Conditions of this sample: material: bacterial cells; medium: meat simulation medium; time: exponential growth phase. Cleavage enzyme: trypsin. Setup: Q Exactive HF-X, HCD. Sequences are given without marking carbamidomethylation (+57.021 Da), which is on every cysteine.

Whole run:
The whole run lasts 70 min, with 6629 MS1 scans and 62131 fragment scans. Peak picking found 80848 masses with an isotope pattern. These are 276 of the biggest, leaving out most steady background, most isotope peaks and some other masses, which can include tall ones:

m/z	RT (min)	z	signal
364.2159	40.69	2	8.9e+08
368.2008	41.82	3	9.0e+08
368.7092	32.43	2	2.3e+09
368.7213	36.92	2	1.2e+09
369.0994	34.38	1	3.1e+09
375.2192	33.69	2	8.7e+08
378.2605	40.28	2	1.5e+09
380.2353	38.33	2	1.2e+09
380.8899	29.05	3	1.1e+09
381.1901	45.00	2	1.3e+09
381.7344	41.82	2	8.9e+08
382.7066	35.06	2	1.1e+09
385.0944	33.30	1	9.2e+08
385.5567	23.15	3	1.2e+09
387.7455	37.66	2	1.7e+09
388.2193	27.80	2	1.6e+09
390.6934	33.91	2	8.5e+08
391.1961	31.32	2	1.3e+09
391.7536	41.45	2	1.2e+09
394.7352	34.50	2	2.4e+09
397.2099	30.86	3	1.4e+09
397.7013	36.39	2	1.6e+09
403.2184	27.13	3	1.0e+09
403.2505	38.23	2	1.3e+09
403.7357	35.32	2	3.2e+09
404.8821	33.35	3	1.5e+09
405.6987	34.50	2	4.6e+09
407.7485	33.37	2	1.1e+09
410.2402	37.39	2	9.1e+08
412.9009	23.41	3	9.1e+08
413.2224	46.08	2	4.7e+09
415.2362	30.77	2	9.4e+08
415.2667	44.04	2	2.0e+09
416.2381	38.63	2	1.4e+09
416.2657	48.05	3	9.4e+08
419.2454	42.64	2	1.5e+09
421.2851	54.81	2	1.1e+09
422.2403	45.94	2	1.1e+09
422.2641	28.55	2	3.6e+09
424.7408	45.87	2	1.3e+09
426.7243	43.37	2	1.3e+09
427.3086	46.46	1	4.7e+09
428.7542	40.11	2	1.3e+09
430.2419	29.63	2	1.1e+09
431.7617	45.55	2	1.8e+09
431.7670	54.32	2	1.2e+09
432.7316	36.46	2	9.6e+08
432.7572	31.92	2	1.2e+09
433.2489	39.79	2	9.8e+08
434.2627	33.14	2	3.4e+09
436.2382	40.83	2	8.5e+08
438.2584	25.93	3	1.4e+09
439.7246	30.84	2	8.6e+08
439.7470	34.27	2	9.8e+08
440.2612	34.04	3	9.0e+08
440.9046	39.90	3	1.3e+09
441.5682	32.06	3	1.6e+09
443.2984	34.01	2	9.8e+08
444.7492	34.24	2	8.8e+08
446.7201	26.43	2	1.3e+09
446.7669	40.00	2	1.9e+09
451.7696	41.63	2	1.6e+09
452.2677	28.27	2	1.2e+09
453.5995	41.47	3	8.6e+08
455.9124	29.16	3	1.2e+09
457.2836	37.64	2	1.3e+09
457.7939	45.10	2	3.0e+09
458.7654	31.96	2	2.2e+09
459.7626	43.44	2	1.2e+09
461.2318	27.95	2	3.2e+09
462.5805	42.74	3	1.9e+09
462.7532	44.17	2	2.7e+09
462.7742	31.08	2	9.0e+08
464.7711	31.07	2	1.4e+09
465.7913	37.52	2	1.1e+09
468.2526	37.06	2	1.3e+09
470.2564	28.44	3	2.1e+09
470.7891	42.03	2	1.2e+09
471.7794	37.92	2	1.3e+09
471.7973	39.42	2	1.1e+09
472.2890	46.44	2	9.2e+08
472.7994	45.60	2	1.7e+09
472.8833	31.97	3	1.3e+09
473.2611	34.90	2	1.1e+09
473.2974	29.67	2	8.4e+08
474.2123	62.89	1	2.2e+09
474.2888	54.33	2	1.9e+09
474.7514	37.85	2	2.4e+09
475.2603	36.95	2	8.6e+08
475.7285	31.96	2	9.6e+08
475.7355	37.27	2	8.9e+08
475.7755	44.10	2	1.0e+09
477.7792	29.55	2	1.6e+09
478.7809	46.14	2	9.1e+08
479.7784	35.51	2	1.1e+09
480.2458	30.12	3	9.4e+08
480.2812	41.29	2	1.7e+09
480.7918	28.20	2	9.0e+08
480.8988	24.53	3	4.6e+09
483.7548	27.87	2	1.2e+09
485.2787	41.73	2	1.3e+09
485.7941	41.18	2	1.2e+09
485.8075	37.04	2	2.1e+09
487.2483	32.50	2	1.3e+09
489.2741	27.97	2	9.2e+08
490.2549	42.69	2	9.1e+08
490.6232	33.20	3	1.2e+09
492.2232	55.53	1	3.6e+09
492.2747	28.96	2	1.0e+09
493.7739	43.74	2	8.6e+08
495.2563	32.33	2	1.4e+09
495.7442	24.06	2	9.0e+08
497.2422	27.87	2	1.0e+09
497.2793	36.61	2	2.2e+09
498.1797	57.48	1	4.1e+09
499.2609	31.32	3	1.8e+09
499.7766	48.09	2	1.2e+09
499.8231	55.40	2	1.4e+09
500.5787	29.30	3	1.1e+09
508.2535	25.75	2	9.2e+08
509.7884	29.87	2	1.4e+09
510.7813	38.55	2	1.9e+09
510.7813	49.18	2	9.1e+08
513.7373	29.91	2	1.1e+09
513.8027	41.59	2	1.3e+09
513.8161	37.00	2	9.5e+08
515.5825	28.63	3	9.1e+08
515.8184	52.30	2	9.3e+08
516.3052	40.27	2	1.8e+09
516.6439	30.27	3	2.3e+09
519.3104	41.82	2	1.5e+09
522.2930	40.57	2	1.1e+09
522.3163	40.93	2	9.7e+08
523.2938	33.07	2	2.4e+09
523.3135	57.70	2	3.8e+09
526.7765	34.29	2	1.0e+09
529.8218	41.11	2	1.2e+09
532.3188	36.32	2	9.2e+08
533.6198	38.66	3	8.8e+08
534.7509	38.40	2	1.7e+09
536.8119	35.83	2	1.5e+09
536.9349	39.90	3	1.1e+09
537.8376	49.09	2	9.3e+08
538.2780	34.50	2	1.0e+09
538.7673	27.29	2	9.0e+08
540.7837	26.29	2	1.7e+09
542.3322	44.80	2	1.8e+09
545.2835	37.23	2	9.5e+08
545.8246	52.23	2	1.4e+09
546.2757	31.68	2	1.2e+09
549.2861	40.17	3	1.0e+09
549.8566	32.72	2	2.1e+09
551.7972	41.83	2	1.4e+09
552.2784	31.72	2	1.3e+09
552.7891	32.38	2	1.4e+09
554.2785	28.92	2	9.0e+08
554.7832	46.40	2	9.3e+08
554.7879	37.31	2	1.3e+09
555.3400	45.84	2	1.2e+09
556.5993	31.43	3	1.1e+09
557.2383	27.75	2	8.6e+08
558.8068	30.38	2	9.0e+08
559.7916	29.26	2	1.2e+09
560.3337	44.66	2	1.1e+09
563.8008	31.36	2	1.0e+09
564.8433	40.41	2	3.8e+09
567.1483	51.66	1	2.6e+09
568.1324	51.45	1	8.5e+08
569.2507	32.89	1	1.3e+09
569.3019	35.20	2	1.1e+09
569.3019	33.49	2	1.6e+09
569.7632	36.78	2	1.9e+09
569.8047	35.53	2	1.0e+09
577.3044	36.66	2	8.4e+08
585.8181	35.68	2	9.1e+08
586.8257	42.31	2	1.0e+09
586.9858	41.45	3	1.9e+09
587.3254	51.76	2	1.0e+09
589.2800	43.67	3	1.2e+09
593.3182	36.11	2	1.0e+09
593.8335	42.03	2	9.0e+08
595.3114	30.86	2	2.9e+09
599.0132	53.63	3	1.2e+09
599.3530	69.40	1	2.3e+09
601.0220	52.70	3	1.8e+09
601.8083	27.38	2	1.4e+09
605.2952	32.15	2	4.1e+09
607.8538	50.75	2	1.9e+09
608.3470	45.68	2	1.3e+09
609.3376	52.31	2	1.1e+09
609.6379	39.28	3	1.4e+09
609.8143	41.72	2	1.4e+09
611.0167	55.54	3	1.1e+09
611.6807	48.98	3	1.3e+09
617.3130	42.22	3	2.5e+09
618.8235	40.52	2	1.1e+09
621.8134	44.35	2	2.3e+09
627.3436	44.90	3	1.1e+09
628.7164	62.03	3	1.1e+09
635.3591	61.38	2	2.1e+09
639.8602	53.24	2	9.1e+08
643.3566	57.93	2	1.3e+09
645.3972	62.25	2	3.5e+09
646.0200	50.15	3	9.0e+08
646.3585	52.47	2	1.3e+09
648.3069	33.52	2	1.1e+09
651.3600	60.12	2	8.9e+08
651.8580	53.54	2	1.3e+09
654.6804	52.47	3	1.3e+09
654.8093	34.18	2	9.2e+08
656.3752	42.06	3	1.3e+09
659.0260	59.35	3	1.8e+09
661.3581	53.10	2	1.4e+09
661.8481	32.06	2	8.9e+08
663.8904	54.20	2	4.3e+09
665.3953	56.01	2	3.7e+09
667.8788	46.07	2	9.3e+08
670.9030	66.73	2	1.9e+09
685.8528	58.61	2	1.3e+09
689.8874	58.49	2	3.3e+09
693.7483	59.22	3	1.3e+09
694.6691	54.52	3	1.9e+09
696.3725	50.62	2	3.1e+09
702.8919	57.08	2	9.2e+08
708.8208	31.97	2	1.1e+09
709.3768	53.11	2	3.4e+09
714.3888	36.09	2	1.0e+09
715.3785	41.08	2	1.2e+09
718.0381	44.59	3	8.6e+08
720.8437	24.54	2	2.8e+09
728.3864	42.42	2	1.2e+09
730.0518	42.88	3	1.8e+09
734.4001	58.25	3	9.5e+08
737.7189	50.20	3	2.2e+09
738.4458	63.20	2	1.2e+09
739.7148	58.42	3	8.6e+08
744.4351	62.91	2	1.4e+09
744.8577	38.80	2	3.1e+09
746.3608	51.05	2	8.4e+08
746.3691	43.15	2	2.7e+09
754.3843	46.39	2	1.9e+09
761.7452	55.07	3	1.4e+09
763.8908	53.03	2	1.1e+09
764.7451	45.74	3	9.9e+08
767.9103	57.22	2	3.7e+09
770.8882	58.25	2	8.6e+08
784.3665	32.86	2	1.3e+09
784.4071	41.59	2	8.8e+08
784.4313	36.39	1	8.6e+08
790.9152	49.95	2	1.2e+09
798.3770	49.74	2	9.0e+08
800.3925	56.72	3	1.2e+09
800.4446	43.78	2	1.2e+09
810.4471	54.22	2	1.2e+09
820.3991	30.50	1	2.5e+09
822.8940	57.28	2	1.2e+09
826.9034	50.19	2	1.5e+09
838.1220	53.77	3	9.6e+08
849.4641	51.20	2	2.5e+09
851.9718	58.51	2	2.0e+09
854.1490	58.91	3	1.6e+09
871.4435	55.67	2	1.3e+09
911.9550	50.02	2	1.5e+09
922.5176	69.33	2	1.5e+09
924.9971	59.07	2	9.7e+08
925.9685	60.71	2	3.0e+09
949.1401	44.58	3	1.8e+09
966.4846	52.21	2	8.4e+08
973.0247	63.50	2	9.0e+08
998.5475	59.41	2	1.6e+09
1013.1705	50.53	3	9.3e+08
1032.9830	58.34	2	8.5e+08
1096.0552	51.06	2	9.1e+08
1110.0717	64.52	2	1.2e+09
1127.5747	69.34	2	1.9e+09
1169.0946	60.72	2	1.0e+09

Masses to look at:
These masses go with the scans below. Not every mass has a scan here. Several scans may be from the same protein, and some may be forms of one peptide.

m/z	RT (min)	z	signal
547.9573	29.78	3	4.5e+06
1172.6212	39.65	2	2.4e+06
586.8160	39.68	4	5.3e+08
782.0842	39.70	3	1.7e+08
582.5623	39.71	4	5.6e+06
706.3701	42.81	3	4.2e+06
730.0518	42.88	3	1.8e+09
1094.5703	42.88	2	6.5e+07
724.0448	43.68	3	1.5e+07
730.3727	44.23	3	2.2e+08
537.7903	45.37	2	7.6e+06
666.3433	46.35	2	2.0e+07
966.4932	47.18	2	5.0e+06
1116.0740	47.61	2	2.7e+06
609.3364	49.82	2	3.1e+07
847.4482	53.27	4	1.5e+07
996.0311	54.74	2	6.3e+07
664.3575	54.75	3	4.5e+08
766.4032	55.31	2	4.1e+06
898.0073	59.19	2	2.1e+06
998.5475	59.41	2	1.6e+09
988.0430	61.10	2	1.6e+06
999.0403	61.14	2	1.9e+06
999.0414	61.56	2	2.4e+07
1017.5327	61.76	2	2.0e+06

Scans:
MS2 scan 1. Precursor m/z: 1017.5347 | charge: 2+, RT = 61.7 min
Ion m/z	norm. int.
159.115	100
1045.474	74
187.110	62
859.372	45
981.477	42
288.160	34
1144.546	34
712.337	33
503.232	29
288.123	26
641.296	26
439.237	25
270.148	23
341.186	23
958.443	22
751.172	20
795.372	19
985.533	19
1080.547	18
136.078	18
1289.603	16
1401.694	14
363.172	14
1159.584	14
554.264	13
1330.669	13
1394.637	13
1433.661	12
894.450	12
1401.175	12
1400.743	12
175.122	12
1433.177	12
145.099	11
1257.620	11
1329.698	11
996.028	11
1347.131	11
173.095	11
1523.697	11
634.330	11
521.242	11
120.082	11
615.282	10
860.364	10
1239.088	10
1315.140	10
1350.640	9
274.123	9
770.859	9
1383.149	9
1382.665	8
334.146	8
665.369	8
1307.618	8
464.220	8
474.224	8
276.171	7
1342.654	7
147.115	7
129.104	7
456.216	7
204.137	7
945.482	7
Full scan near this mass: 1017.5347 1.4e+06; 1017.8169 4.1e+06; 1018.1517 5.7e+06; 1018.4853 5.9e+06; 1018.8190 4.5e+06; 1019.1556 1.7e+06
Explained peaks: y1 147.115, y11 1159.584, y13 1329.698, y14 1400.743, b3 363.172, b4 464.220, b5 521.242, b6 634.330, y1-H2O 129.104, b2-H2O 274.123, b5-H2O 503.232, precursor-CH4SO^2+ 985.533, imm. F 120.082
Proposed peptides:
1. (carb)-TFATGIAGISHAADSLM(ox)AIK: low
From: Formate acetyltransferase (pflB, A0AAW9KBM5), if the peptide is right

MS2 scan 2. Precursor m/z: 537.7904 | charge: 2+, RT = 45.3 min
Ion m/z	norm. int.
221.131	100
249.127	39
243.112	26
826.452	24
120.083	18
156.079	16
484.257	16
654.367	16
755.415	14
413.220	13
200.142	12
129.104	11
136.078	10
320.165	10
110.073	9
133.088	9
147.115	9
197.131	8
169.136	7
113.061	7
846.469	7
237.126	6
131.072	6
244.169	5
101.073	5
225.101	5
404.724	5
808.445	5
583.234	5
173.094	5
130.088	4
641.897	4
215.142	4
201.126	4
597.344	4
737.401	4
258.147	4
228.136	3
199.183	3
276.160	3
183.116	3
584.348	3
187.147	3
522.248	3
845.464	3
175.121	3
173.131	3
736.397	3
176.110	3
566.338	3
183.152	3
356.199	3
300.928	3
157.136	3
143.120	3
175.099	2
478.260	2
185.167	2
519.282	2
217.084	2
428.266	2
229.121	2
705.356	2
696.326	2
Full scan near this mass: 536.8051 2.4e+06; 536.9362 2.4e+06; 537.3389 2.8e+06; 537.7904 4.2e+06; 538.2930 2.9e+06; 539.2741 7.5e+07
Explained peaks: y1 156.079, y2 243.112, y3 356.199, y4 413.220, y5 484.257, y6 597.344, y7 654.367, y8 755.415, y9 826.452, b2 249.127, b3 320.165, y2-H2O 225.101, y8-H2O 737.401, y9-H2O 808.445, y9-H2O^2+ 404.724, y10-H2O^2+ 478.260, a2 221.131, int(AT) 173.094, int(IS-CO) 173.131, int(IS-H2O) 183.116, int(IS) 201.126, int(GIS) 258.147, imm. H 110.073, imm. F 120.083
Proposed peptides:
1. TFATGIAGISH: very high
From: Formate acetyltransferase (pflB, A0AAW9KBM5)

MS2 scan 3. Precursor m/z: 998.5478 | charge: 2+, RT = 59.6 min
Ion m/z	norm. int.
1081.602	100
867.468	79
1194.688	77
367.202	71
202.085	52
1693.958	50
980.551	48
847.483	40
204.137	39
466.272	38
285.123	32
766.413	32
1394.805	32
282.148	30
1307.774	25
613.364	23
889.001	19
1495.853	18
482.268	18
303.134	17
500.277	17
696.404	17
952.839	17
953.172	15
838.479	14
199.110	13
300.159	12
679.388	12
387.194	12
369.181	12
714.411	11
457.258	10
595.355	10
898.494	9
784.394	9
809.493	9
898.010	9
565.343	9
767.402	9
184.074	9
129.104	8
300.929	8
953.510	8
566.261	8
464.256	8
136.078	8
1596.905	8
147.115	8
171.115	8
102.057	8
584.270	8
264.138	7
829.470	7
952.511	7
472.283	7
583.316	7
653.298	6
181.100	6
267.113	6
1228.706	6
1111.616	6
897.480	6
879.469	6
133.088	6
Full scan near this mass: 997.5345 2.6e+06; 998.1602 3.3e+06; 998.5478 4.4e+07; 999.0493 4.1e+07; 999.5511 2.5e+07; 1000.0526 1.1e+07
Explained peaks: y1 147.115, y2 204.137, y3 367.202, y4 466.272, y5 565.343, y6 679.388, y7 766.413, y8 867.468, y9 980.551, y10 1081.602, y11 1194.688, y12 1307.774, y13 1394.805, y14 1495.853, y15 1596.905, y16 1693.958, y16^2+ 847.483, y17^2+ 898.010, b2 202.085, b3 303.134, y1-H2O 129.104, y9-NH3^2+ 482.268, y16-H2O^2+ 838.479, y17-H2O^2+ 889.001, b2-H2O 184.074, b3-H2O 285.123, b6-H2O 584.270, b8-H2O 784.394, b9-H2O 897.480, b11-H2O 1111.616, int(TP-CO) 171.115, int(TP-H2O) 181.100, int(TP) 199.110, int(TPT-H2O) 282.148, int(TPT) 300.159, int(STPT) 387.194, int(PTTSL) 500.277, int(PTTSLL) 613.364, imm. Y 136.078
Proposed peptides:
1. NSTPTTSLLTITSNVVYGK: very high
From: Formate acetyltransferase (pflB, A0AAW9KBM5)

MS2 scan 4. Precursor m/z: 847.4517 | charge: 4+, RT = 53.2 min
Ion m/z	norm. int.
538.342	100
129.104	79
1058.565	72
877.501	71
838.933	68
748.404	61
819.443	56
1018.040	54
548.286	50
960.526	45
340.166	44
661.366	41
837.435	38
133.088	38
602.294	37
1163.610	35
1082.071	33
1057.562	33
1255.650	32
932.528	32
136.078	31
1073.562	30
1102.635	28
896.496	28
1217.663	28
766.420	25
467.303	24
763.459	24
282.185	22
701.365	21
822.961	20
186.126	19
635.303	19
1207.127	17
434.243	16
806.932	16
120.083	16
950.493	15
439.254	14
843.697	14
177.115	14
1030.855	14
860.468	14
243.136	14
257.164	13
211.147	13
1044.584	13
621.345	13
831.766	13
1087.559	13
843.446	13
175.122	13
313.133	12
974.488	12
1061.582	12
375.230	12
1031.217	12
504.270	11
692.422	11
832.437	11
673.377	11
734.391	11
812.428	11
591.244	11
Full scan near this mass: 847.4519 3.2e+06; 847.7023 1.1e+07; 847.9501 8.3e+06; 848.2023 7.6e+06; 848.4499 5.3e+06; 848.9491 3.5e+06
Explained peaks: y1 175.122, y4 434.243, y5 548.286, y6 661.366, y7 748.404, y8 819.443, y9 932.528, y11 1102.635, y12 1217.663, y13^2+ 673.377, y15^2+ 766.420, y16^2+ 822.961, y17^2+ 896.496, y19^2+ 960.526, y20^2+ 1018.040, y21^2+ 1082.071, y22^2+ 1163.610, y23^2+ 1207.127, y24^2+ 1255.650, y24^3+ 837.435, y28^3+ 950.493, b3 257.164, b5 467.303, b6 538.342, b8 692.422, b9 763.459, b10 877.501, b10^2+ 439.254, b12 1061.582, y21-NH3^2+ 1073.562, b10-NH3 860.468, int(GK) 186.126, int(PL) 211.147, int(PLA) 282.185, int(PGAN) 340.166, imm. F 120.083, imm. Y 136.078
Proposed peptides:
1. AGKPLAPGANPSYQDGAFLGEKN(deam)GLLASLNSTAR: very high
From: Formate acetyltransferase (pflB, A0AAW9KBM5)

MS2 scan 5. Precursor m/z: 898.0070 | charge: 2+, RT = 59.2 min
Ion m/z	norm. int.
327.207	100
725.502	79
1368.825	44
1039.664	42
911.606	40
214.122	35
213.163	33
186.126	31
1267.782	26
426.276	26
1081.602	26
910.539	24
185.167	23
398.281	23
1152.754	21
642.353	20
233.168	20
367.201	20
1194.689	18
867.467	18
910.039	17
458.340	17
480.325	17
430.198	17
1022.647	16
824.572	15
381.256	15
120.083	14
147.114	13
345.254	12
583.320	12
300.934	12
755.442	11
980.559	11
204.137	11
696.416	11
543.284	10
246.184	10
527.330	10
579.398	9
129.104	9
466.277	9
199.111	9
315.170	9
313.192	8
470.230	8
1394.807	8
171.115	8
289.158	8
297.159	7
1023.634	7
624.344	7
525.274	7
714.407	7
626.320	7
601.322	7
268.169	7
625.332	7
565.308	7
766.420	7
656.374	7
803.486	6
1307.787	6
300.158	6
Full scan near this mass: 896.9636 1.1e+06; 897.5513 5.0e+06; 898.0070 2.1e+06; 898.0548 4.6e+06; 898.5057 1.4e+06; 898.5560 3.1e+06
Relative to scan 3, this peptide measures about 201.08 Da lighter. The peaks in common include that scan's y4, y7, y8, y9, y10, y11, y12 and y13.
Explained peaks: y1 147.114, y2 204.137, y3 367.201, y4 466.277, y7 766.420, y8 867.467, y9 980.559, y10 1081.602, y11 1194.689, y12 1307.787, y13 1394.807, b2 199.111, b3 300.158, b6 601.322, b7 714.407, y1-H2O 129.104, y2-H2O 186.126, b5-H2O 470.230, b6-H2O 583.320, b9-H2O 910.539, a2 171.115
Proposed peptides:
1. TPTTSLLTITSNVVYGK: very high
From: Formate acetyltransferase (pflB, A0AAW9KBM5)

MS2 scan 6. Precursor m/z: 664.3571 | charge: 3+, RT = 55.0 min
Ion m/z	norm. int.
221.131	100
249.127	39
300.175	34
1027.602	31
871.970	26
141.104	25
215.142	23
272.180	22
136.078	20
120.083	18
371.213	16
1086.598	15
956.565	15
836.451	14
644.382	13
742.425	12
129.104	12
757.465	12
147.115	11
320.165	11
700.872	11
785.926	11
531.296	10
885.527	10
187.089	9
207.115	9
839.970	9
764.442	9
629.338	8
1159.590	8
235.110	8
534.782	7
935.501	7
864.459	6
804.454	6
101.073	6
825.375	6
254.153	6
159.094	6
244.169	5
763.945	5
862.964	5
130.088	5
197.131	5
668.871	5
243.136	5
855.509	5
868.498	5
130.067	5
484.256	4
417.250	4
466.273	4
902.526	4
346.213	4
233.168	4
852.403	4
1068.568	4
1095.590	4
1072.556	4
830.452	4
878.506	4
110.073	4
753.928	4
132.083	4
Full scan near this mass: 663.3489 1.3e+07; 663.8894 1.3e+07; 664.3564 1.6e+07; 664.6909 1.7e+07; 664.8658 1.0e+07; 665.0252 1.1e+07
Relative to scan 2, the neutral mass is about 916.48 Da heavier. The peaks in common include that scan's b2 and b3. Shifted by that mass: that scan's y1 to 1072.556 (y10 here), y2 to 1159.590 (y11 here).
Explained peaks: y1 147.115, y8 864.459, y9 935.501, y10 1072.556, y11 1159.590, y14^2+ 700.872, y16^2+ 785.926, y17^2+ 836.451, y18^2+ 871.970, b2 249.127, b3 320.165, y1-H2O 129.104, y1-NH3 130.088, y11-CH4SO 1095.590, y14-CH4SO^2+ 668.871, y16-CH4SO^2+ 753.928, y17-CH4SO^2+ 804.454, y18-CH4SO^2+ 839.970, y18-H2O^2+ 862.964, a2 221.131, imm. H 110.073, imm. F 120.083
Proposed peptides:
1. TFATGIAGISHAADSLM(ox)AIK: high
From: Formate acetyltransferase (pflB, A0AAW9KBM5)
Further peaks fit a co-eluting peptide: LWAAQLINAAQK (2+), giving b2 300.175, y3 346.213, b3 371.213, y4 417.250, y5 531.296, y6 644.382, y7 757.465, y8 885.527, y9 956.565, y10 1027.602

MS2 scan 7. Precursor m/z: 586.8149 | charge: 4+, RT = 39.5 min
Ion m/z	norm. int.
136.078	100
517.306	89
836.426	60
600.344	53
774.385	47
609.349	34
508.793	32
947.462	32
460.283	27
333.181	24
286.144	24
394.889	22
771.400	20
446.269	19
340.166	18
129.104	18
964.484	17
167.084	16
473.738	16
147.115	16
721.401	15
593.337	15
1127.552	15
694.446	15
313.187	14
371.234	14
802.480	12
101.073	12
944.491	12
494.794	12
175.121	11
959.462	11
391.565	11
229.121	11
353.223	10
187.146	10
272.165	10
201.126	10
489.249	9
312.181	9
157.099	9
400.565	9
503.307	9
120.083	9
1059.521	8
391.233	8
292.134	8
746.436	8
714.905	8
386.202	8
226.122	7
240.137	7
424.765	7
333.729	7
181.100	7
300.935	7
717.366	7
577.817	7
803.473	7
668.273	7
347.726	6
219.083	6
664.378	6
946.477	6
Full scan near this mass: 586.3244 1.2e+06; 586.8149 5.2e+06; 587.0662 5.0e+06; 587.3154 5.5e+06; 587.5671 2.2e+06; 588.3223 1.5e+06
Explained peaks: y1 147.115, y3 333.181, y4 446.269, y5 593.337, y6 664.378, y7 721.401, y8 836.426, y9 964.484, y10 1127.552, b7 694.446, b7^2+ 347.726, b9^2+ 424.765, b10^2+ 460.283, b11^2+ 517.306, b13^2+ 609.349, y1-H2O 129.104, y9-H2O 946.477, y9-NH3 947.462, y9-H2O^2+ 473.738, b11-NH3^2+ 508.793, b13-H2O^2+ 600.344, int(APG) 226.122, int(YQ) 292.134, int(PGAN) 340.166, imm. Q 101.073, imm. F 120.083, imm. Y 136.078
Proposed peptides:
1. RAGKPLAPGANPSYQDGAFLGEK: very high
From: Formate acetyltransferase (pflB, A0AAW9KBM5)
Further peaks fit a co-eluting peptide: LDGLGEVQADR (2+), giving y1 175.121, b2 229.121, b3 286.144, y4 489.249, y6 717.366, y7 774.385, y9 944.491, y10 1059.521

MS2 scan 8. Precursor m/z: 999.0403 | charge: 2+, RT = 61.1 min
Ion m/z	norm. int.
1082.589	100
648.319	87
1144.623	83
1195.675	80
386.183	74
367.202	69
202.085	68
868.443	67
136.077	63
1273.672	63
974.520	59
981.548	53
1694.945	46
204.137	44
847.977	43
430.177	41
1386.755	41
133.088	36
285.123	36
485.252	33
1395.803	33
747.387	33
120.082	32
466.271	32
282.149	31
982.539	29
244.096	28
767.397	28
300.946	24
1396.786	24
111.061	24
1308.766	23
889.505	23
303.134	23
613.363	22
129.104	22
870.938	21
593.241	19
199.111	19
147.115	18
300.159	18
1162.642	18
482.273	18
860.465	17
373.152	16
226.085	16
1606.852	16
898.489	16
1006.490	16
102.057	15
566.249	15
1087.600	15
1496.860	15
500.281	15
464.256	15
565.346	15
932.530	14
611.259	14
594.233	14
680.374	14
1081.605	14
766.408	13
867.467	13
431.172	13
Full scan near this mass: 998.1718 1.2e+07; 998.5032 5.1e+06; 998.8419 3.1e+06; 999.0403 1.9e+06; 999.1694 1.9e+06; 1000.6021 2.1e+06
Compared with scan 3, the neutral mass is about 0.98 Da heavier. Shared peaks include that scan's b2, b3, y1, y2, y3, y4 and y5. Shifted by that mass: that scan's y6 to 680.374, y7 to 767.397, y8 to 868.443, y9 to 981.548, y10 to 1082.589.
Explained peaks: y1 147.115, y2 204.137, y3 367.202, y4 466.271, y5 565.346, y6 680.374, y7 767.397, y8 868.443, y9 981.548, y10 1082.589, y11 1195.675, y12 1308.766, y13 1395.803, y16 1694.945, y16^2+ 847.977, b2 202.085, b3 303.134, y1-H2O 129.104, y9-H2O^2+ 482.273, b3-H2O 285.123, int(TPT-H2O) 282.149, int(TPT) 300.159, int(PTTSL) 500.281, int(PTTSLL) 613.363, imm. Y 136.077
Proposed peptides:
1. NSTPTTSLLTITSN(deam)VVYGK: very high
From: Formate acetyltransferase (pflB, A0AAW9KBM5)

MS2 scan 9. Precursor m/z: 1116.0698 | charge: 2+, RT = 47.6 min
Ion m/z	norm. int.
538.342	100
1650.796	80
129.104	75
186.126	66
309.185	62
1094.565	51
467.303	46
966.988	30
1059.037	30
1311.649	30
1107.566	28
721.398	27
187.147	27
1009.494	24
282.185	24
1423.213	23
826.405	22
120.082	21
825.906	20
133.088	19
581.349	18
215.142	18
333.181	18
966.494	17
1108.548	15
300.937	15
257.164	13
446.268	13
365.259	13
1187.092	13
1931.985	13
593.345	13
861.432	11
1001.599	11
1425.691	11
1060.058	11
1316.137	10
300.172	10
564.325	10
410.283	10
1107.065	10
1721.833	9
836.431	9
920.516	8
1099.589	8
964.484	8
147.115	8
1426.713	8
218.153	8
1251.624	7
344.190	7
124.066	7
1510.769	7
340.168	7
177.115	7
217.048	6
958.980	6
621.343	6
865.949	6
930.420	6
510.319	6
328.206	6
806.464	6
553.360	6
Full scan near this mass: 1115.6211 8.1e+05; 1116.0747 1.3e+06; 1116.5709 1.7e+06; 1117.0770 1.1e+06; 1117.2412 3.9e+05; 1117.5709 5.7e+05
Compared with scan 7, the neutral mass is about 113.11 Da lighter. Shared peaks include that scan's y1, y3, y4, y5, y7, y8 and y9. Moved by the same mass: that scan's b7 to 581.349 (b6 here).
Explained peaks: y1 147.115, y3 333.181, y4 446.268, y5 593.345, y7 721.398, y8 836.431, y9 964.484, y12 1311.649, y13 1425.691, y16 1650.796, y16^2+ 825.906, y17 1721.833, y17^2+ 861.432, y19 1931.985, y19^2+ 966.494, y21^2+ 1059.037, b3 300.172, b5 510.319, b6 581.349, b9 806.464, b10 920.516, b15 1510.769, y1-H2O 129.104, b6-NH3 564.325, precursor-H2O^2+ 1107.065, precursor-NH3^2+ 1107.566, int(PLA) 282.185, int(PGAN) 340.168, int(KPLA) 410.283, imm. F 120.082, y16^2+ 13C 826.405, y19^2+ 13C 966.988
Proposed peptides:
1. (carb)-AGKPLAPGANPSYQDGAFLGEK: low
From: Formate acetyltransferase (pflB, A0AAW9KBM5), if the peptide is right

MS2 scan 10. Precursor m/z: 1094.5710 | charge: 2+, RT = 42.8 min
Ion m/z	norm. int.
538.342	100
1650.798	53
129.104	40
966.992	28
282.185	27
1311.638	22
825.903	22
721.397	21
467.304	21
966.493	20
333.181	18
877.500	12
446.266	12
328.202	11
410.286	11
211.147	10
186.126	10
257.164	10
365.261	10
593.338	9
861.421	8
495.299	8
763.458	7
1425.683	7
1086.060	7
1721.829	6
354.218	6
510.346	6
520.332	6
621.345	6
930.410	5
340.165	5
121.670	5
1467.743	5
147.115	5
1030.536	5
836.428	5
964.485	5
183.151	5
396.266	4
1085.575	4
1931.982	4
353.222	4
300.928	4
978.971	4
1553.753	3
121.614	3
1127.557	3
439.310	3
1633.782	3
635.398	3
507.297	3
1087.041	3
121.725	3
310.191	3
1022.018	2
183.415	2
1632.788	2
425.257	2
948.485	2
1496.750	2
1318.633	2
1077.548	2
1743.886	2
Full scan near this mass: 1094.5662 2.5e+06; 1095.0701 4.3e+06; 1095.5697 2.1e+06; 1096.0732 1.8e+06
Compared with scan 7, this peptide measures about 156.10 Da lighter. Recurring here: scan 7's y1, y3, y4, y5, y7, y8, y9 and y10. Shifted by that mass: scan 7's b7 to 538.342 (b6 here).
Explained peaks: y1 147.115, y3 333.181, y4 446.266, y5 593.338, y7 721.397, y8 836.428, y9 964.485, y10 1127.557, y12 1311.638, y13 1425.683, y15 1553.753, y16 1650.798, y16^2+ 825.903, y17 1721.829, y17^2+ 861.421, y19 1931.982, y19^2+ 966.493, y20^2+ 1030.536, b3 257.164, b4 354.218, b5 467.304, b6 538.342, b7 635.398, b9 763.458, b10 877.500, b15 1467.743, y1-H2O 129.104, y16-H2O 1632.788, y16-NH3 1633.782, y20-NH3^2+ 1022.018, b6-H2O 520.332, b20-NH3^2+ 948.485, a5 439.310, a6 510.346, precursor-NH3^2+ 1086.060, int(PL-CO) 183.151, int(GK) 186.126, int(PL) 211.147, int(PLA) 282.185, int(PGAN) 340.165, int(GKPL) 396.266, int(PLAPGA) 507.297, y19^2+ 13C 966.992
Proposed peptides:
1. AGKPLAPGANPSYQDGAFLGEK: very high
From: Formate acetyltransferase (pflB, A0AAW9KBM5)

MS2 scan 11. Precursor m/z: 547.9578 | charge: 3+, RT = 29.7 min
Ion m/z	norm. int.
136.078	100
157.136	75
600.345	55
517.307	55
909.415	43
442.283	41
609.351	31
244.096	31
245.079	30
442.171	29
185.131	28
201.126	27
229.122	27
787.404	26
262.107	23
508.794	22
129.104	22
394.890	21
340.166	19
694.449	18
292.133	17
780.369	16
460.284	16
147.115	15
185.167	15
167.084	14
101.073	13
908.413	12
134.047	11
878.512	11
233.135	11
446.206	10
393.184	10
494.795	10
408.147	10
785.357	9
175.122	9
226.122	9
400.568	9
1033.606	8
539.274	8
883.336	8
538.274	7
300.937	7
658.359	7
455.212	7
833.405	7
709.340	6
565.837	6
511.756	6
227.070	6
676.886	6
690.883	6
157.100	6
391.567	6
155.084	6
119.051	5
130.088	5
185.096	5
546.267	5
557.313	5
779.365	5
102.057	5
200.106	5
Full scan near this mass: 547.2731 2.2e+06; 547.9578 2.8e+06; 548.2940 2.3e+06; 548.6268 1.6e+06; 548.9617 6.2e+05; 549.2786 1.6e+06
Compared with scan 7, the neutral mass is about 702.38 Da lighter. Recurring here: that scan's b7, b10^2+, b11^2+ and b13^2+. Moved by the same mass: scan 7's y8 to 134.047 (y1 here), y9 to 262.107 (y2 here).
Explained peaks: y1 134.047, y2 262.107, b7 694.449, b10^2+ 460.284, b11 1033.606, b11^2+ 517.307, b12^2+ 565.837, b13^2+ 609.351, b14^2+ 690.883, y2-H2O 244.096, y2-NH3 245.079, y3-NH3 408.147, b11-NH3^2+ 508.794, b13-H2O^2+ 600.345, int(APG) 226.122, int(PGAN) 340.166, imm. Q 101.073, imm. Y 136.078
Proposed peptides:
1. RAGKPLAPGANPSYQD: high
From: Formate acetyltransferase (pflB, A0AAW9KBM5)

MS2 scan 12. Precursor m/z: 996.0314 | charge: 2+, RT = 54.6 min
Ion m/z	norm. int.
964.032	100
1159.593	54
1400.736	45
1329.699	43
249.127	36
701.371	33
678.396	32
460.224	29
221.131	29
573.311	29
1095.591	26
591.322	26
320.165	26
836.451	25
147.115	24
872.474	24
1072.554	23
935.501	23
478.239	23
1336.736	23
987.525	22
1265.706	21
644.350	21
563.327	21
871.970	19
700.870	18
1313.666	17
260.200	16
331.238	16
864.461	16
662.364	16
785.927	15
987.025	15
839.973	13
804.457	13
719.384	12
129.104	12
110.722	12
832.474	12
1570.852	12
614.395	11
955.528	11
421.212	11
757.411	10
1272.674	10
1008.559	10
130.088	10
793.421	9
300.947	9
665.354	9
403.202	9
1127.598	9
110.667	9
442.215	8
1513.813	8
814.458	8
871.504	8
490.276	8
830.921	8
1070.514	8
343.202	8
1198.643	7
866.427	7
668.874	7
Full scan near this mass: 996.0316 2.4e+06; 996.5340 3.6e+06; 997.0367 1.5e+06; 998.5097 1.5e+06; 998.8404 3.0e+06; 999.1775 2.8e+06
The same neutral mass as scan 6, in a different charge state and at about the same time. The peaks in common include scan 6's y8, y9, y10, y11, y14^2+, y16^2+, y17^2+ and y18^2+.
Explained peaks: y1 147.115, y2 260.200, y3 331.238, y6 678.396, y7 793.421, y8 864.461, y9 935.501, y10 1072.554, y11 1159.593, y12 1272.674, y13 1329.699, y13^2+ 665.354, y14 1400.736, y14^2+ 700.870, y15 1513.813, y15^2+ 757.411, y16 1570.852, y16^2+ 785.927, y17^2+ 836.451, y18^2+ 871.970, b2 249.127, b3 320.165, b4 421.212, b5 478.239, b6 591.322, b7 662.364, b8 719.384, b9 832.474, b12 1127.598, b13 1198.643, b14 1313.666, b17^2+ 830.921, b18^2+ 866.427, y1-H2O 129.104, y1-NH3 130.088, y6-CH4SO 614.395, y9-CH4SO 871.504, y10-CH4SO 1008.559, y11-CH4SO 1095.591, y13-CH4SO 1265.706, y14-CH4SO 1336.736, y14-CH4SO^2+ 668.874, y17-CH4SO^2+ 804.457, y18-CH4SO^2+ 839.973, b4-H2O 403.202, b5-H2O 460.224, b6-H2O 573.311, b7-H2O 644.350, b8-H2O 701.371, b9-H2O 814.458, a2 221.131, a6 563.327, precursor-CH4SO^2+ 964.032, precursor-H2O^2+ 987.025, precursor-NH3^2+ 987.525, int(ATGI) 343.202, y18^2+ 13C 872.474
Proposed peptides:
1. TFATGIAGISHAADSLM(ox)AIK: very high
From: Formate acetyltransferase (pflB, A0AAW9KBM5)

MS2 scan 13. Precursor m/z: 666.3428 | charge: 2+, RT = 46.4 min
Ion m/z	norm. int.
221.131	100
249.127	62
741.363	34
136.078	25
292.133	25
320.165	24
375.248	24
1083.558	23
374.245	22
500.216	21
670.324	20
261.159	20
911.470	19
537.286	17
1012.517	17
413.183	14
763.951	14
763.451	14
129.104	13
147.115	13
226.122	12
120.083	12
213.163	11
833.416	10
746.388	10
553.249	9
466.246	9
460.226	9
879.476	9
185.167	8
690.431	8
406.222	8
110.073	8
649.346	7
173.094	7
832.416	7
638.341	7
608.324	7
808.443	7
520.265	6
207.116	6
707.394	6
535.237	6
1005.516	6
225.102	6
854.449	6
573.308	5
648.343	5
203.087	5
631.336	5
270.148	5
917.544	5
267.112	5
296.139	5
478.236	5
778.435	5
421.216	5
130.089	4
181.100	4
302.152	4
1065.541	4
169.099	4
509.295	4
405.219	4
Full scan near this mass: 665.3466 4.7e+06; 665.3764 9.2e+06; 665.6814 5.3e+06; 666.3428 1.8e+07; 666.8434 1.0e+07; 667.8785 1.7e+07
Compared with scan 2, the neutral mass is about 257.10 Da heavier. Shared peaks include that scan's b2 and b3. Moved by the same mass: scan 2's y1 to 413.183 (y4 here), y2 to 500.216 (y5 here), y4 to 670.324 (y7 here), y5 to 741.363 (y8 here), y6 to 854.449 (y9 here).
Explained peaks: y4 413.183, y5 500.216, y7 670.324, y8 741.363, y9 854.449, y10 911.470, y11 1012.517, y12 1083.558, b2 249.127, b3 320.165, b4 421.216, b5 478.236, y12-H2O 1065.541, b3-H2O 302.152, b5-H2O 460.226, b6-H2O 573.308, a2 221.131, int(AT) 173.094, int(SH) 225.102, int(SHA) 296.139, imm. H 110.073, imm. F 120.083
Proposed peptides:
1. TFATGIAGISHAAD: very high
From: Formate acetyltransferase (pflB, A0AAW9KBM5)

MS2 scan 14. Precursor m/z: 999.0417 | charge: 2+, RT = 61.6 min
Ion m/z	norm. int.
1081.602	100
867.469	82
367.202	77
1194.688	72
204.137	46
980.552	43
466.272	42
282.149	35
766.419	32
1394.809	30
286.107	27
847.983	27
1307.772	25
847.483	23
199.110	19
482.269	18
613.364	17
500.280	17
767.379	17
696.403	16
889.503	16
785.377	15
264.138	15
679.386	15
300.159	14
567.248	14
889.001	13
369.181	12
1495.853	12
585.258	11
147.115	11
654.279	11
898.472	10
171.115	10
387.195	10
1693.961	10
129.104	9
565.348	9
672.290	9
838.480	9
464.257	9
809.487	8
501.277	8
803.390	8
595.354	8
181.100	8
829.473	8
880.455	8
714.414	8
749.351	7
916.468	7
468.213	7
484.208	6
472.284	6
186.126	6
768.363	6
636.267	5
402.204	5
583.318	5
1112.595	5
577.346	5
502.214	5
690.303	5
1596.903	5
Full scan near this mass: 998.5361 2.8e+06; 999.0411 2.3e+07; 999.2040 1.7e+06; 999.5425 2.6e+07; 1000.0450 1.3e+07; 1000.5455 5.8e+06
The same precursor as scan 8 and at about the same time. A modification may sit on another residue here, which would move the fragments between the two sites. Recurring here: scan 8's y1, y2, y3, y4 and y5.
Explained peaks: y1 147.115, y2 204.137, y3 367.202, y4 466.272, y5 565.348, y6 679.386, y7 766.419, y8 867.469, y9 980.552, y10 1081.602, y11 1194.688, y12 1307.772, y13 1394.809, y14 1495.853, y15 1596.903, y16 1693.961, y16^2+ 847.483, b7 690.303, b8 803.390, b9 916.468, y1-H2O 129.104, y2-H2O 186.126, y9-NH3^2+ 482.269, y16-H2O^2+ 838.480, y17-H2O^2+ 889.001, b3-H2O 286.107, b5-H2O 484.208, b6-H2O 585.258, b7-H2O 672.290, b8-H2O 785.377, b9-H2O 898.472, b11-H2O 1112.595, int(TP-CO) 171.115, int(TP-H2O) 181.100, int(TP) 199.110, int(TPT-H2O) 282.149, int(TPT) 300.159, int(STPT) 387.195, int(TSNV) 402.204, int(PTTSL) 500.280, int(PTTSLL) 613.364, y16^2+ 13C 847.983, y17-H2O^2+ 13C 889.503
Proposed peptides:
1. N(deam)STPTTSLLTITSNVVYGK: very high
From: Formate acetyltransferase (pflB, A0AAW9KBM5)

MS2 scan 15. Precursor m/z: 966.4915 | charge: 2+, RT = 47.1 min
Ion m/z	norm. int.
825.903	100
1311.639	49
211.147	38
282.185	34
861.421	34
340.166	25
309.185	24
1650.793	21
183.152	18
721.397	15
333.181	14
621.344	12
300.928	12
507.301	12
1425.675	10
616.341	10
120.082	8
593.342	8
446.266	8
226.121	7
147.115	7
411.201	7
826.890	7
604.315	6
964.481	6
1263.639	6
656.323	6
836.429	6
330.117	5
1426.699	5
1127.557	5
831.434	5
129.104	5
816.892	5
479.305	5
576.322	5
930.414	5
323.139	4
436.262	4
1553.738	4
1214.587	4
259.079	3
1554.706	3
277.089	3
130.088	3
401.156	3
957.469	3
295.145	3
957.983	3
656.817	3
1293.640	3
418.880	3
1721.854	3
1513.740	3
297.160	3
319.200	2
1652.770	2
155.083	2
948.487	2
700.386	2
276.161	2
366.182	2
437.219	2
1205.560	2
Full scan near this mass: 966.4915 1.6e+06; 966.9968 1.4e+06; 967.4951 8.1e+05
Against scan 10, this peptide measures about 256.16 Da lighter. The peaks in common include that scan's y9, y10, y12, y13, y15, y16, y16^2+ and y17^2+. Shifted by that mass: that scan's b5 to 211.147 (b2 here), b6 to 282.185 (b3 here), b9 to 507.301 (b6 here), b10 to 621.344 (b7 here).
Explained peaks: y1 147.115, y2 276.161, y3 333.181, y4 446.266, y5 593.342, y7 721.397, y8 836.429, y9 964.481, y10 1127.557, y11 1214.587, y12 1311.639, y12^2+ 656.323, y13 1425.675, y15 1553.738, y16 1650.793, y16^2+ 825.903, y17^2+ 861.421, b2 211.147, b3 282.185, b5 436.262, b6 507.301, b7 621.344, y1-H2O 129.104, y1-NH3 130.088, y12-H2O 1293.640, y16-H2O^2+ 816.892, b7-NH3 604.315, b8-H2O 700.386, a2 183.152, a6 479.305, precursor-NH3^2+ 957.983, int(PG) 155.083, int(APG) 226.121, int(APGA) 297.160, int(PGAN) 340.166, int(PGANP) 437.219, imm. F 120.082
Proposed peptides:
1. PLAPGANPSYQDGAFLGEK: very high
From: Formate acetyltransferase (pflB, A0AAW9KBM5)

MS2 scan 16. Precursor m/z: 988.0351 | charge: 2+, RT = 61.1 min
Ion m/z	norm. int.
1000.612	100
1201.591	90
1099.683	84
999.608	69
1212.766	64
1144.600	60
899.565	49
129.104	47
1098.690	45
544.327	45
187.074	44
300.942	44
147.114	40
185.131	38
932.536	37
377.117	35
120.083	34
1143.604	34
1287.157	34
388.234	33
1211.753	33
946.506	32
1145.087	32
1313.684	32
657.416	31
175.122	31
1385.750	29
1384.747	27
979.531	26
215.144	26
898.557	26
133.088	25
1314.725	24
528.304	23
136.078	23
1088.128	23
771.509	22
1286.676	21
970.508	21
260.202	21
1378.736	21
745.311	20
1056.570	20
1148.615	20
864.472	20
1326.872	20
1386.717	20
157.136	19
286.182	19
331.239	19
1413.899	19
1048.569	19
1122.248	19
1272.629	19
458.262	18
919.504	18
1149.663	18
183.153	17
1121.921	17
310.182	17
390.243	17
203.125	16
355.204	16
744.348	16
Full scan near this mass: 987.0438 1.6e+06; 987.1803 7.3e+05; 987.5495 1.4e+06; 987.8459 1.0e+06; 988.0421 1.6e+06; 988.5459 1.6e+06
Compared with scan 12, this peptide measures about 15.99 Da lighter. The peaks in common include that scan's b14, y1, y2 and y3. Shifted by that mass: that scan's y10 to 1056.570, y11 to 1143.604, y14 to 1384.747.
Explained peaks: y1 147.114, y2 260.202, y3 331.239, y10 1056.570, y11 1143.604, y14 1384.747, b10 919.504, b14 1313.684, y1-H2O 129.104, precursor-NH3^2+ 979.531, imm. F 120.083, y14 13C 1385.750
Proposed peptides:
1. TFATGIAGISHAADSLMAIK: high
From: Formate acetyltransferase (pflB, A0AAW9KBM5)

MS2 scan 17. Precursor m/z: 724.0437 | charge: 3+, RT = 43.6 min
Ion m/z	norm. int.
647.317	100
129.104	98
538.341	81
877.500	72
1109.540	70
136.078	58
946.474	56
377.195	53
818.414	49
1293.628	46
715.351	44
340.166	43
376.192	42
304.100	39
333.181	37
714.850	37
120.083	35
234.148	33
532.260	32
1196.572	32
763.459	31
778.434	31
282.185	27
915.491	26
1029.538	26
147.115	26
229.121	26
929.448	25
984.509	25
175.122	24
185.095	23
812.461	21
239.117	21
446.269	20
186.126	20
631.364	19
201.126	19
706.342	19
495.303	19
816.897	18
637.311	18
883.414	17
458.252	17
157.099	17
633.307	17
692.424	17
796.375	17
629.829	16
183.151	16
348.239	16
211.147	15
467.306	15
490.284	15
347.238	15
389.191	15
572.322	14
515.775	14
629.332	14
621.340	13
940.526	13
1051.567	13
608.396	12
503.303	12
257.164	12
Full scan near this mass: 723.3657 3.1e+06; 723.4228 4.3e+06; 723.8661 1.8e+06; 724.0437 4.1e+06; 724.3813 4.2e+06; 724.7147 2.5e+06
Relative to scan 10, the neutral mass is about 18.02 Da lighter. Recurring here: that scan's b3, b5, b6, b9, b10, y1, y3 and y4. Moved by the same mass, divided by the ion's charge: that scan's y8 to 818.414, y9 to 946.474, y10 to 1109.540, y12 to 1293.628, y16^2+ to 816.897.
Explained peaks: y1 147.115, y3 333.181, y4 446.269, y8 818.414, y9 946.474, y10 1109.540, y11 1196.572, y12 1293.628, y12^2+ 647.317, y16^2+ 816.897, b3 257.164, b5 467.306, b6 538.341, b8 692.424, b9 763.459, b10 877.500, y1-H2O 129.104, y9-NH3 929.448, int(PS-CO) 157.099, int(PL-CO) 183.151, int(PS) 185.095, int(GK) 186.126, int(PL) 211.147, int(PLA) 282.185, int(PGAN) 340.166, imm. F 120.083, imm. Y 136.078
Proposed peptides:
1. AGKPLAPGANPSYQD(-h2o)GAFLGEK: high
From: Formate acetyltransferase (pflB, A0AAW9KBM5)

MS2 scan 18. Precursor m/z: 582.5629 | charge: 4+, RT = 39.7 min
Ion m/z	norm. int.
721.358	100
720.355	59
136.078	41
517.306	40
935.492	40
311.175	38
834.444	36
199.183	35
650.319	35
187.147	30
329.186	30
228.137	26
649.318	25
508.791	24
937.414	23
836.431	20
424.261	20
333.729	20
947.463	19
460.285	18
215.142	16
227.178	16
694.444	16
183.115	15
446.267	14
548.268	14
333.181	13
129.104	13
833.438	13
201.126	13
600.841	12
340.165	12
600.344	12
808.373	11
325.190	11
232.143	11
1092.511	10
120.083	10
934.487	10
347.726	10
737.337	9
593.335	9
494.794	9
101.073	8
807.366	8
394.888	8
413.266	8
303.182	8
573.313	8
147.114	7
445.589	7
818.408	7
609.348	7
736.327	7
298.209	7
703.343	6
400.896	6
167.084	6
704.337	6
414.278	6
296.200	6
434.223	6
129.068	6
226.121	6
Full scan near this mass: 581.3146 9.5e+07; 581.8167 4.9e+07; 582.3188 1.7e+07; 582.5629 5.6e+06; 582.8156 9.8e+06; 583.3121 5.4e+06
Explained peaks: y1 147.114, y3 333.181, y4 446.267, y5 593.335, y8 836.431, y9 947.463, b4 413.266, b7 694.444, b7^2+ 347.726, b10^2+ 460.285, b11^2+ 517.306, b13^2+ 609.348, y1-H2O 129.104, y8-H2O 818.408, y10-H2O 1092.511, y16-H2O^2+ 808.373, b11-NH3^2+ 508.791, b13-H2O^2+ 600.344, b13-NH3^2+ 600.841, int(APG) 226.121, int(PGAN) 340.165, imm. F 120.083, imm. Y 136.078
Proposed peptides:
1. RAGKPLAPGANPSYQ(-nh3)DGAFLGEK: very low
2. RAGKPLAPGAN(-nh3)PSYQDGAFLGEK: very low
From: Formate acetyltransferase (pflB, A0AAW9KBM5), if the peptide is right

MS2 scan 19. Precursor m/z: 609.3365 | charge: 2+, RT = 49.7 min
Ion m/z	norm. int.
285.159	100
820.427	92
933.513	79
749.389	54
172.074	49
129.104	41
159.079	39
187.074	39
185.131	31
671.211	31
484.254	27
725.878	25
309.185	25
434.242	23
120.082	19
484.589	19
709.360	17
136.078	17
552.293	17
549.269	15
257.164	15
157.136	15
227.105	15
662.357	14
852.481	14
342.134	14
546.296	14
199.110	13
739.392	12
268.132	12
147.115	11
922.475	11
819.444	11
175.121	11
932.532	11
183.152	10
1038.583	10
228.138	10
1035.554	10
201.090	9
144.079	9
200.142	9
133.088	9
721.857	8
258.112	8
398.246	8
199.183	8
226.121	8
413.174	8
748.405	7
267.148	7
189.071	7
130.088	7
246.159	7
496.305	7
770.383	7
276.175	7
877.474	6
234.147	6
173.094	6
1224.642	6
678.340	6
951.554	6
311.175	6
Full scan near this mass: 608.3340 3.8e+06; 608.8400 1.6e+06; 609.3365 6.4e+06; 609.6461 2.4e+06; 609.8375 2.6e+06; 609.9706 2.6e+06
Explained peaks: y1 175.121, y2 246.159, y4 434.242, y5 549.269, y6 662.357, y7 749.389, y8 820.427, y9 933.513, b2 172.074, b3 285.159, b4 398.246, b3-H2O 267.148, b3-NH3 268.132, a2 144.079, a3 257.164, int(LA-CO) 157.136, int(AS) 159.079, int(TA) 173.094, int(LA) 185.131
Proposed peptides:
1. NGLLASLN(deam)STAR: very high
From: Formate acetyltransferase (pflB, A0AAW9KBM5)

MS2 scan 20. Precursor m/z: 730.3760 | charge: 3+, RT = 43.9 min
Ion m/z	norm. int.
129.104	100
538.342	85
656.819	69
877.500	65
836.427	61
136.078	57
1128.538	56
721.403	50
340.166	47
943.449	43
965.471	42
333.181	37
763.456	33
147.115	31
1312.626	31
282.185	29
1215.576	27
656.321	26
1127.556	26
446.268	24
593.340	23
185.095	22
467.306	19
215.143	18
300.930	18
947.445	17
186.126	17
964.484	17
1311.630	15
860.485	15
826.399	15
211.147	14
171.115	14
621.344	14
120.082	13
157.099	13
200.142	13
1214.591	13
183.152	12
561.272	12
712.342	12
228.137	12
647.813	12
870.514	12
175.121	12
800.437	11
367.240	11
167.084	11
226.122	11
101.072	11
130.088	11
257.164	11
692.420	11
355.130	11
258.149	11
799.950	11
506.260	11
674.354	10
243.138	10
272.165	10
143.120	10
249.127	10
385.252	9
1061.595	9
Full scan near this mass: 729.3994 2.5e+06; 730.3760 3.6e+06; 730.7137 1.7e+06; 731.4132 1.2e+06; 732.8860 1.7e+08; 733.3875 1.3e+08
Relative to scan 10, the neutral mass is about 0.98 Da heavier. The peaks in common include that scan's b9, b10, y1, y3, y4, y5, y7 and y8. Shifted by that mass, divided by the ion's charge: that scan's y9 to 965.471, y10 to 1128.538, y12 to 1312.626, y16^2+ to 826.399.
Explained peaks: y1 147.115, y3 333.181, y4 446.268, y5 593.340, y7 721.403, y8 836.427, y9 965.471, y10 1128.538, y11 1215.576, y12 1312.626, y12^2+ 656.819, y16^2+ 826.399, b3 257.164, b5 467.306, b6 538.342, b8 692.420, b9 763.456, b10 877.500, b12 1061.595, y1-H2O 129.104, y1-NH3 130.088, y2-H2O 258.149, y12-H2O^2+ 647.813, b10-NH3 860.485, a2 101.072, int(LG-CO) 143.120, int(PS-CO) 157.099, int(PS-H2O) 167.084, int(LG) 171.115, int(PL-CO) 183.152, int(PS) 185.095, int(GK) 186.126, int(PL) 211.147, int(APG) 226.122, int(PLA) 282.185, int(PGAN) 340.166, imm. F 120.082, imm. Y 136.078
Proposed peptides:
1. AGKPLAPGANPSYQ(deam)DGAFLGEK: very high
From: Formate acetyltransferase (pflB, A0AAW9KBM5)

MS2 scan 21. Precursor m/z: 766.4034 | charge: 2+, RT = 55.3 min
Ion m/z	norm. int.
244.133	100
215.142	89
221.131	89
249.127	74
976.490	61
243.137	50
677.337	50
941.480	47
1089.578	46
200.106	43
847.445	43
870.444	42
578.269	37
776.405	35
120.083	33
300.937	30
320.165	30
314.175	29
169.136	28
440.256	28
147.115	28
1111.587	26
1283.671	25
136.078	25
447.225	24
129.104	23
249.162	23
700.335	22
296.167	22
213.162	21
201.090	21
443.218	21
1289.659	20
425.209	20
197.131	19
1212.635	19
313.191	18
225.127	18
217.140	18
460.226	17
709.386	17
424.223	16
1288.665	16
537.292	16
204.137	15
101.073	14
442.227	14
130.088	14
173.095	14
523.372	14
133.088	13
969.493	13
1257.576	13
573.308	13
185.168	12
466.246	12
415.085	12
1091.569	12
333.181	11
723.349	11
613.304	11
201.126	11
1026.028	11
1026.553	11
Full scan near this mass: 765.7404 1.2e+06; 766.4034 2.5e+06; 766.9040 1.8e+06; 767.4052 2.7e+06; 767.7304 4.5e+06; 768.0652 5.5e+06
Relative to scan 13, the neutral mass is about 200.12 Da heavier. Recurring here: scan 13's b2 and b3. Shifted by that mass: that scan's y4 to 613.304 (y6 here), y5 to 700.335 (y7 here), y7 to 870.444 (y9 here), y8 to 941.480 (y10 here), y10 to 1111.587 (y12 here).
Explained peaks: y6 613.304, y7 700.335, y9 870.444, y10 941.480, y12 1111.587, y13 1212.635, y14 1283.671, b2 249.127, b3 320.165, y2-H2O 201.126, b5-H2O 460.226, b6-H2O 573.308, a2 221.131, imm. F 120.083
Proposed peptides:
1. TFATGIAGISHAADSL: high
From: Formate acetyltransferase (pflB, A0AAW9KBM5)
Further peaks fit a co-eluting peptide: EIAQLEAVVMNEGK (2+), giving y1 147.115, y2 204.137, b2 243.137, b3 314.175, y3 333.181, y4 447.225, y5 578.269, y6 677.337, y7 776.405, y8 847.445, y9 976.490, y10 1089.578, y12 1288.665

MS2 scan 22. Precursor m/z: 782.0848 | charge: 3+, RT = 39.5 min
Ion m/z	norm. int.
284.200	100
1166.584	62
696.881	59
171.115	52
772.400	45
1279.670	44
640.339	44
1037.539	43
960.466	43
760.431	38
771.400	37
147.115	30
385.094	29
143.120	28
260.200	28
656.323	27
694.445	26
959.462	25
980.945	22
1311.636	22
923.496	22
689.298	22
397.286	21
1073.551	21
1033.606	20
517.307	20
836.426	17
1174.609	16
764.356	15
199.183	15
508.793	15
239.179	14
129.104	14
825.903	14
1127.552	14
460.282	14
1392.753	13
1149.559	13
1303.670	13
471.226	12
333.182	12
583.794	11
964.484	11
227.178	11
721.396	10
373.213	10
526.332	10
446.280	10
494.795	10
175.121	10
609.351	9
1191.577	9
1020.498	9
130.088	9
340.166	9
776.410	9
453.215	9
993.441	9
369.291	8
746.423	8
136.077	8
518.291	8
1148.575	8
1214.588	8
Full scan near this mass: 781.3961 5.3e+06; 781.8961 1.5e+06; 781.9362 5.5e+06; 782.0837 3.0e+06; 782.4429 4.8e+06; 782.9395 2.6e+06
The same neutral mass as scan 7, at another charge and at about the same time. The peaks in common include scan 7's b11^2+, b13^2+, y1, y3, y7, y8, y9 and y10.
Explained peaks: y1 147.115, y3 333.182, y7 721.396, y8 836.426, y9 964.484, y10 1127.552, y11 1214.588, y12 1311.636, y12^2+ 656.323, y16^2+ 825.903, b7 694.445, b10^2+ 460.282, b11 1033.606, b11^2+ 517.307, b13^2+ 609.351, y1-H2O 129.104, y1-NH3 130.088, b11-NH3^2+ 508.793, precursor-NH3^3+ 776.410, int(PGAN) 340.166, imm. Y 136.077
Proposed peptides:
1. RAGKPLAPGANPSYQDGAFLGEK: high
From: Formate acetyltransferase (pflB, A0AAW9KBM5)
Further peaks fit a co-eluting peptide: AVIIENYGGKEELK (2+), giving b2 171.115, y2 260.200, b3 284.200, b4 397.286, y4 518.291, b5 526.332, y7 760.431, y8 923.496, y9 1037.539, y10 1166.584, y11 1279.670, b12 1303.670, y12 1392.753

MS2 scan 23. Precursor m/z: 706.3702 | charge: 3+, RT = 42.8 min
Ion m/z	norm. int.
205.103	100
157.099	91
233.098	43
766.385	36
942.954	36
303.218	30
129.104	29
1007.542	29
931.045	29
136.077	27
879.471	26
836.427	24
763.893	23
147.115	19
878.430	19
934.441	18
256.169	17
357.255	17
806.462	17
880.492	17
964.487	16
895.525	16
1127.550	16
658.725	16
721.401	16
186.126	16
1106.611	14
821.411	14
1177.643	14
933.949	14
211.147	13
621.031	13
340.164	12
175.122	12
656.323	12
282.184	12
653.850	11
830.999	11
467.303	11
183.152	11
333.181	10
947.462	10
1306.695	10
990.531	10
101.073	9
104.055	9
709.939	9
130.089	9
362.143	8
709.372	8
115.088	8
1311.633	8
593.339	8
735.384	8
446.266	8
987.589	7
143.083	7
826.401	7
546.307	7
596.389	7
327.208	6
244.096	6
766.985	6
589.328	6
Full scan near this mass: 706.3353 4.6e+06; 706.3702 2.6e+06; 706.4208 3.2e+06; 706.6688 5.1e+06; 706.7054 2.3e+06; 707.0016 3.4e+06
Compared with scan 10, this peptide measures about 71.04 Da lighter. Shared peaks include scan 10's y3, y4, y5, y7, y8, y9, y10 and y12. Shifted by that mass: scan 10's b3 to 186.126 (b2 here), b6 to 467.303 (b5 here), b10 to 806.462 (b9 here).
Explained peaks: y1 147.115, y3 333.181, y4 446.266, y5 593.339, y7 721.401, y8 836.427, y9 964.487, y10 1127.550, y12 1311.633, y12^2+ 656.323, b2 186.126, b5 467.303, b9 806.462, y1-H2O 129.104, y1-NH3 130.089, y9-NH3 947.462, int(DGA) 244.096, int(PLA) 282.184, int(PGAN) 340.164, imm. Q 101.073, imm. Y 136.077
Proposed peptides:
1. GKPLAPGANPSYQDGAFLGEK: very high
From: Formate acetyltransferase (pflB, A0AAW9KBM5)

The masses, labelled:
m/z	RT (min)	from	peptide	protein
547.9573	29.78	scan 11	RAGKPLAPGANPSYQD	pflB
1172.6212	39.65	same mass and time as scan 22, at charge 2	RAGKPLAPGANPSYQDGAFLGEK	pflB
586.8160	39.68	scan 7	RAGKPLAPGANPSYQDGAFLGEK	pflB
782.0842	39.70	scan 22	RAGKPLAPGANPSYQDGAFLGEK	pflB
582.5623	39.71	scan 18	RAGKPLAPGANPSYQ(-nh3)DGAFLGEK (only a guess)	pflB, if the peptide is right
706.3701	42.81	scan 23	GKPLAPGANPSYQDGAFLGEK	pflB
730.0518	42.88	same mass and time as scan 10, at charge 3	AGKPLAPGANPSYQDGAFLGEK	pflB
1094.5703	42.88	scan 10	AGKPLAPGANPSYQDGAFLGEK	pflB
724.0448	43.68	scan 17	AGKPLAPGANPSYQD(-h2o)GAFLGEK	pflB
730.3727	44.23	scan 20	AGKPLAPGANPSYQ(deam)DGAFLGEK	pflB
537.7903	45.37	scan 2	TFATGIAGISH	pflB
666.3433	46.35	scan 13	TFATGIAGISHAAD	pflB
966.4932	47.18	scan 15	PLAPGANPSYQDGAFLGEK	pflB
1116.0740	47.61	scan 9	(carb)-AGKPLAPGANPSYQDGAFLGEK (uncertain)	pflB, if the peptide is right
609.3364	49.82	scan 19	NGLLASLN(deam)STAR	pflB
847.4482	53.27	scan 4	AGKPLAPGANPSYQDGAFLGEKN(deam)GLLASLNSTAR	pflB
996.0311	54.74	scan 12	TFATGIAGISHAADSLM(ox)AIK	pflB
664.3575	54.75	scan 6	TFATGIAGISHAADSLM(ox)AIK	pflB
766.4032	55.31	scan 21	TFATGIAGISHAADSL	pflB
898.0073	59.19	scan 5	TPTTSLLTITSNVVYGK	pflB
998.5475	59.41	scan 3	NSTPTTSLLTITSNVVYGK	pflB
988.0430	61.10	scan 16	TFATGIAGISHAADSLMAIK	pflB
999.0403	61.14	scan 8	NSTPTTSLLTITSN(deam)VVYGK	pflB
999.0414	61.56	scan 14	N(deam)STPTTSLLTITSNVVYGK	pflB
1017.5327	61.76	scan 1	(carb)-TFATGIAGISHAADSLM(ox)AIK (only a guess)	pflB, if the peptide is right

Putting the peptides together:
- Scans 2, 3, 4, 5, 6, 7, 8, 10, 11, 12, 13, 14, 15, 16, 17, 19, 20, 21, 22 and 23: 13 peptides of Formate acetyltransferase (pflB, A0AAW9KBM5). These scans cover residues 510-529, 585-603 and 613-647 of its 748 residues. Scans 1, 9 and 18 may belong here too.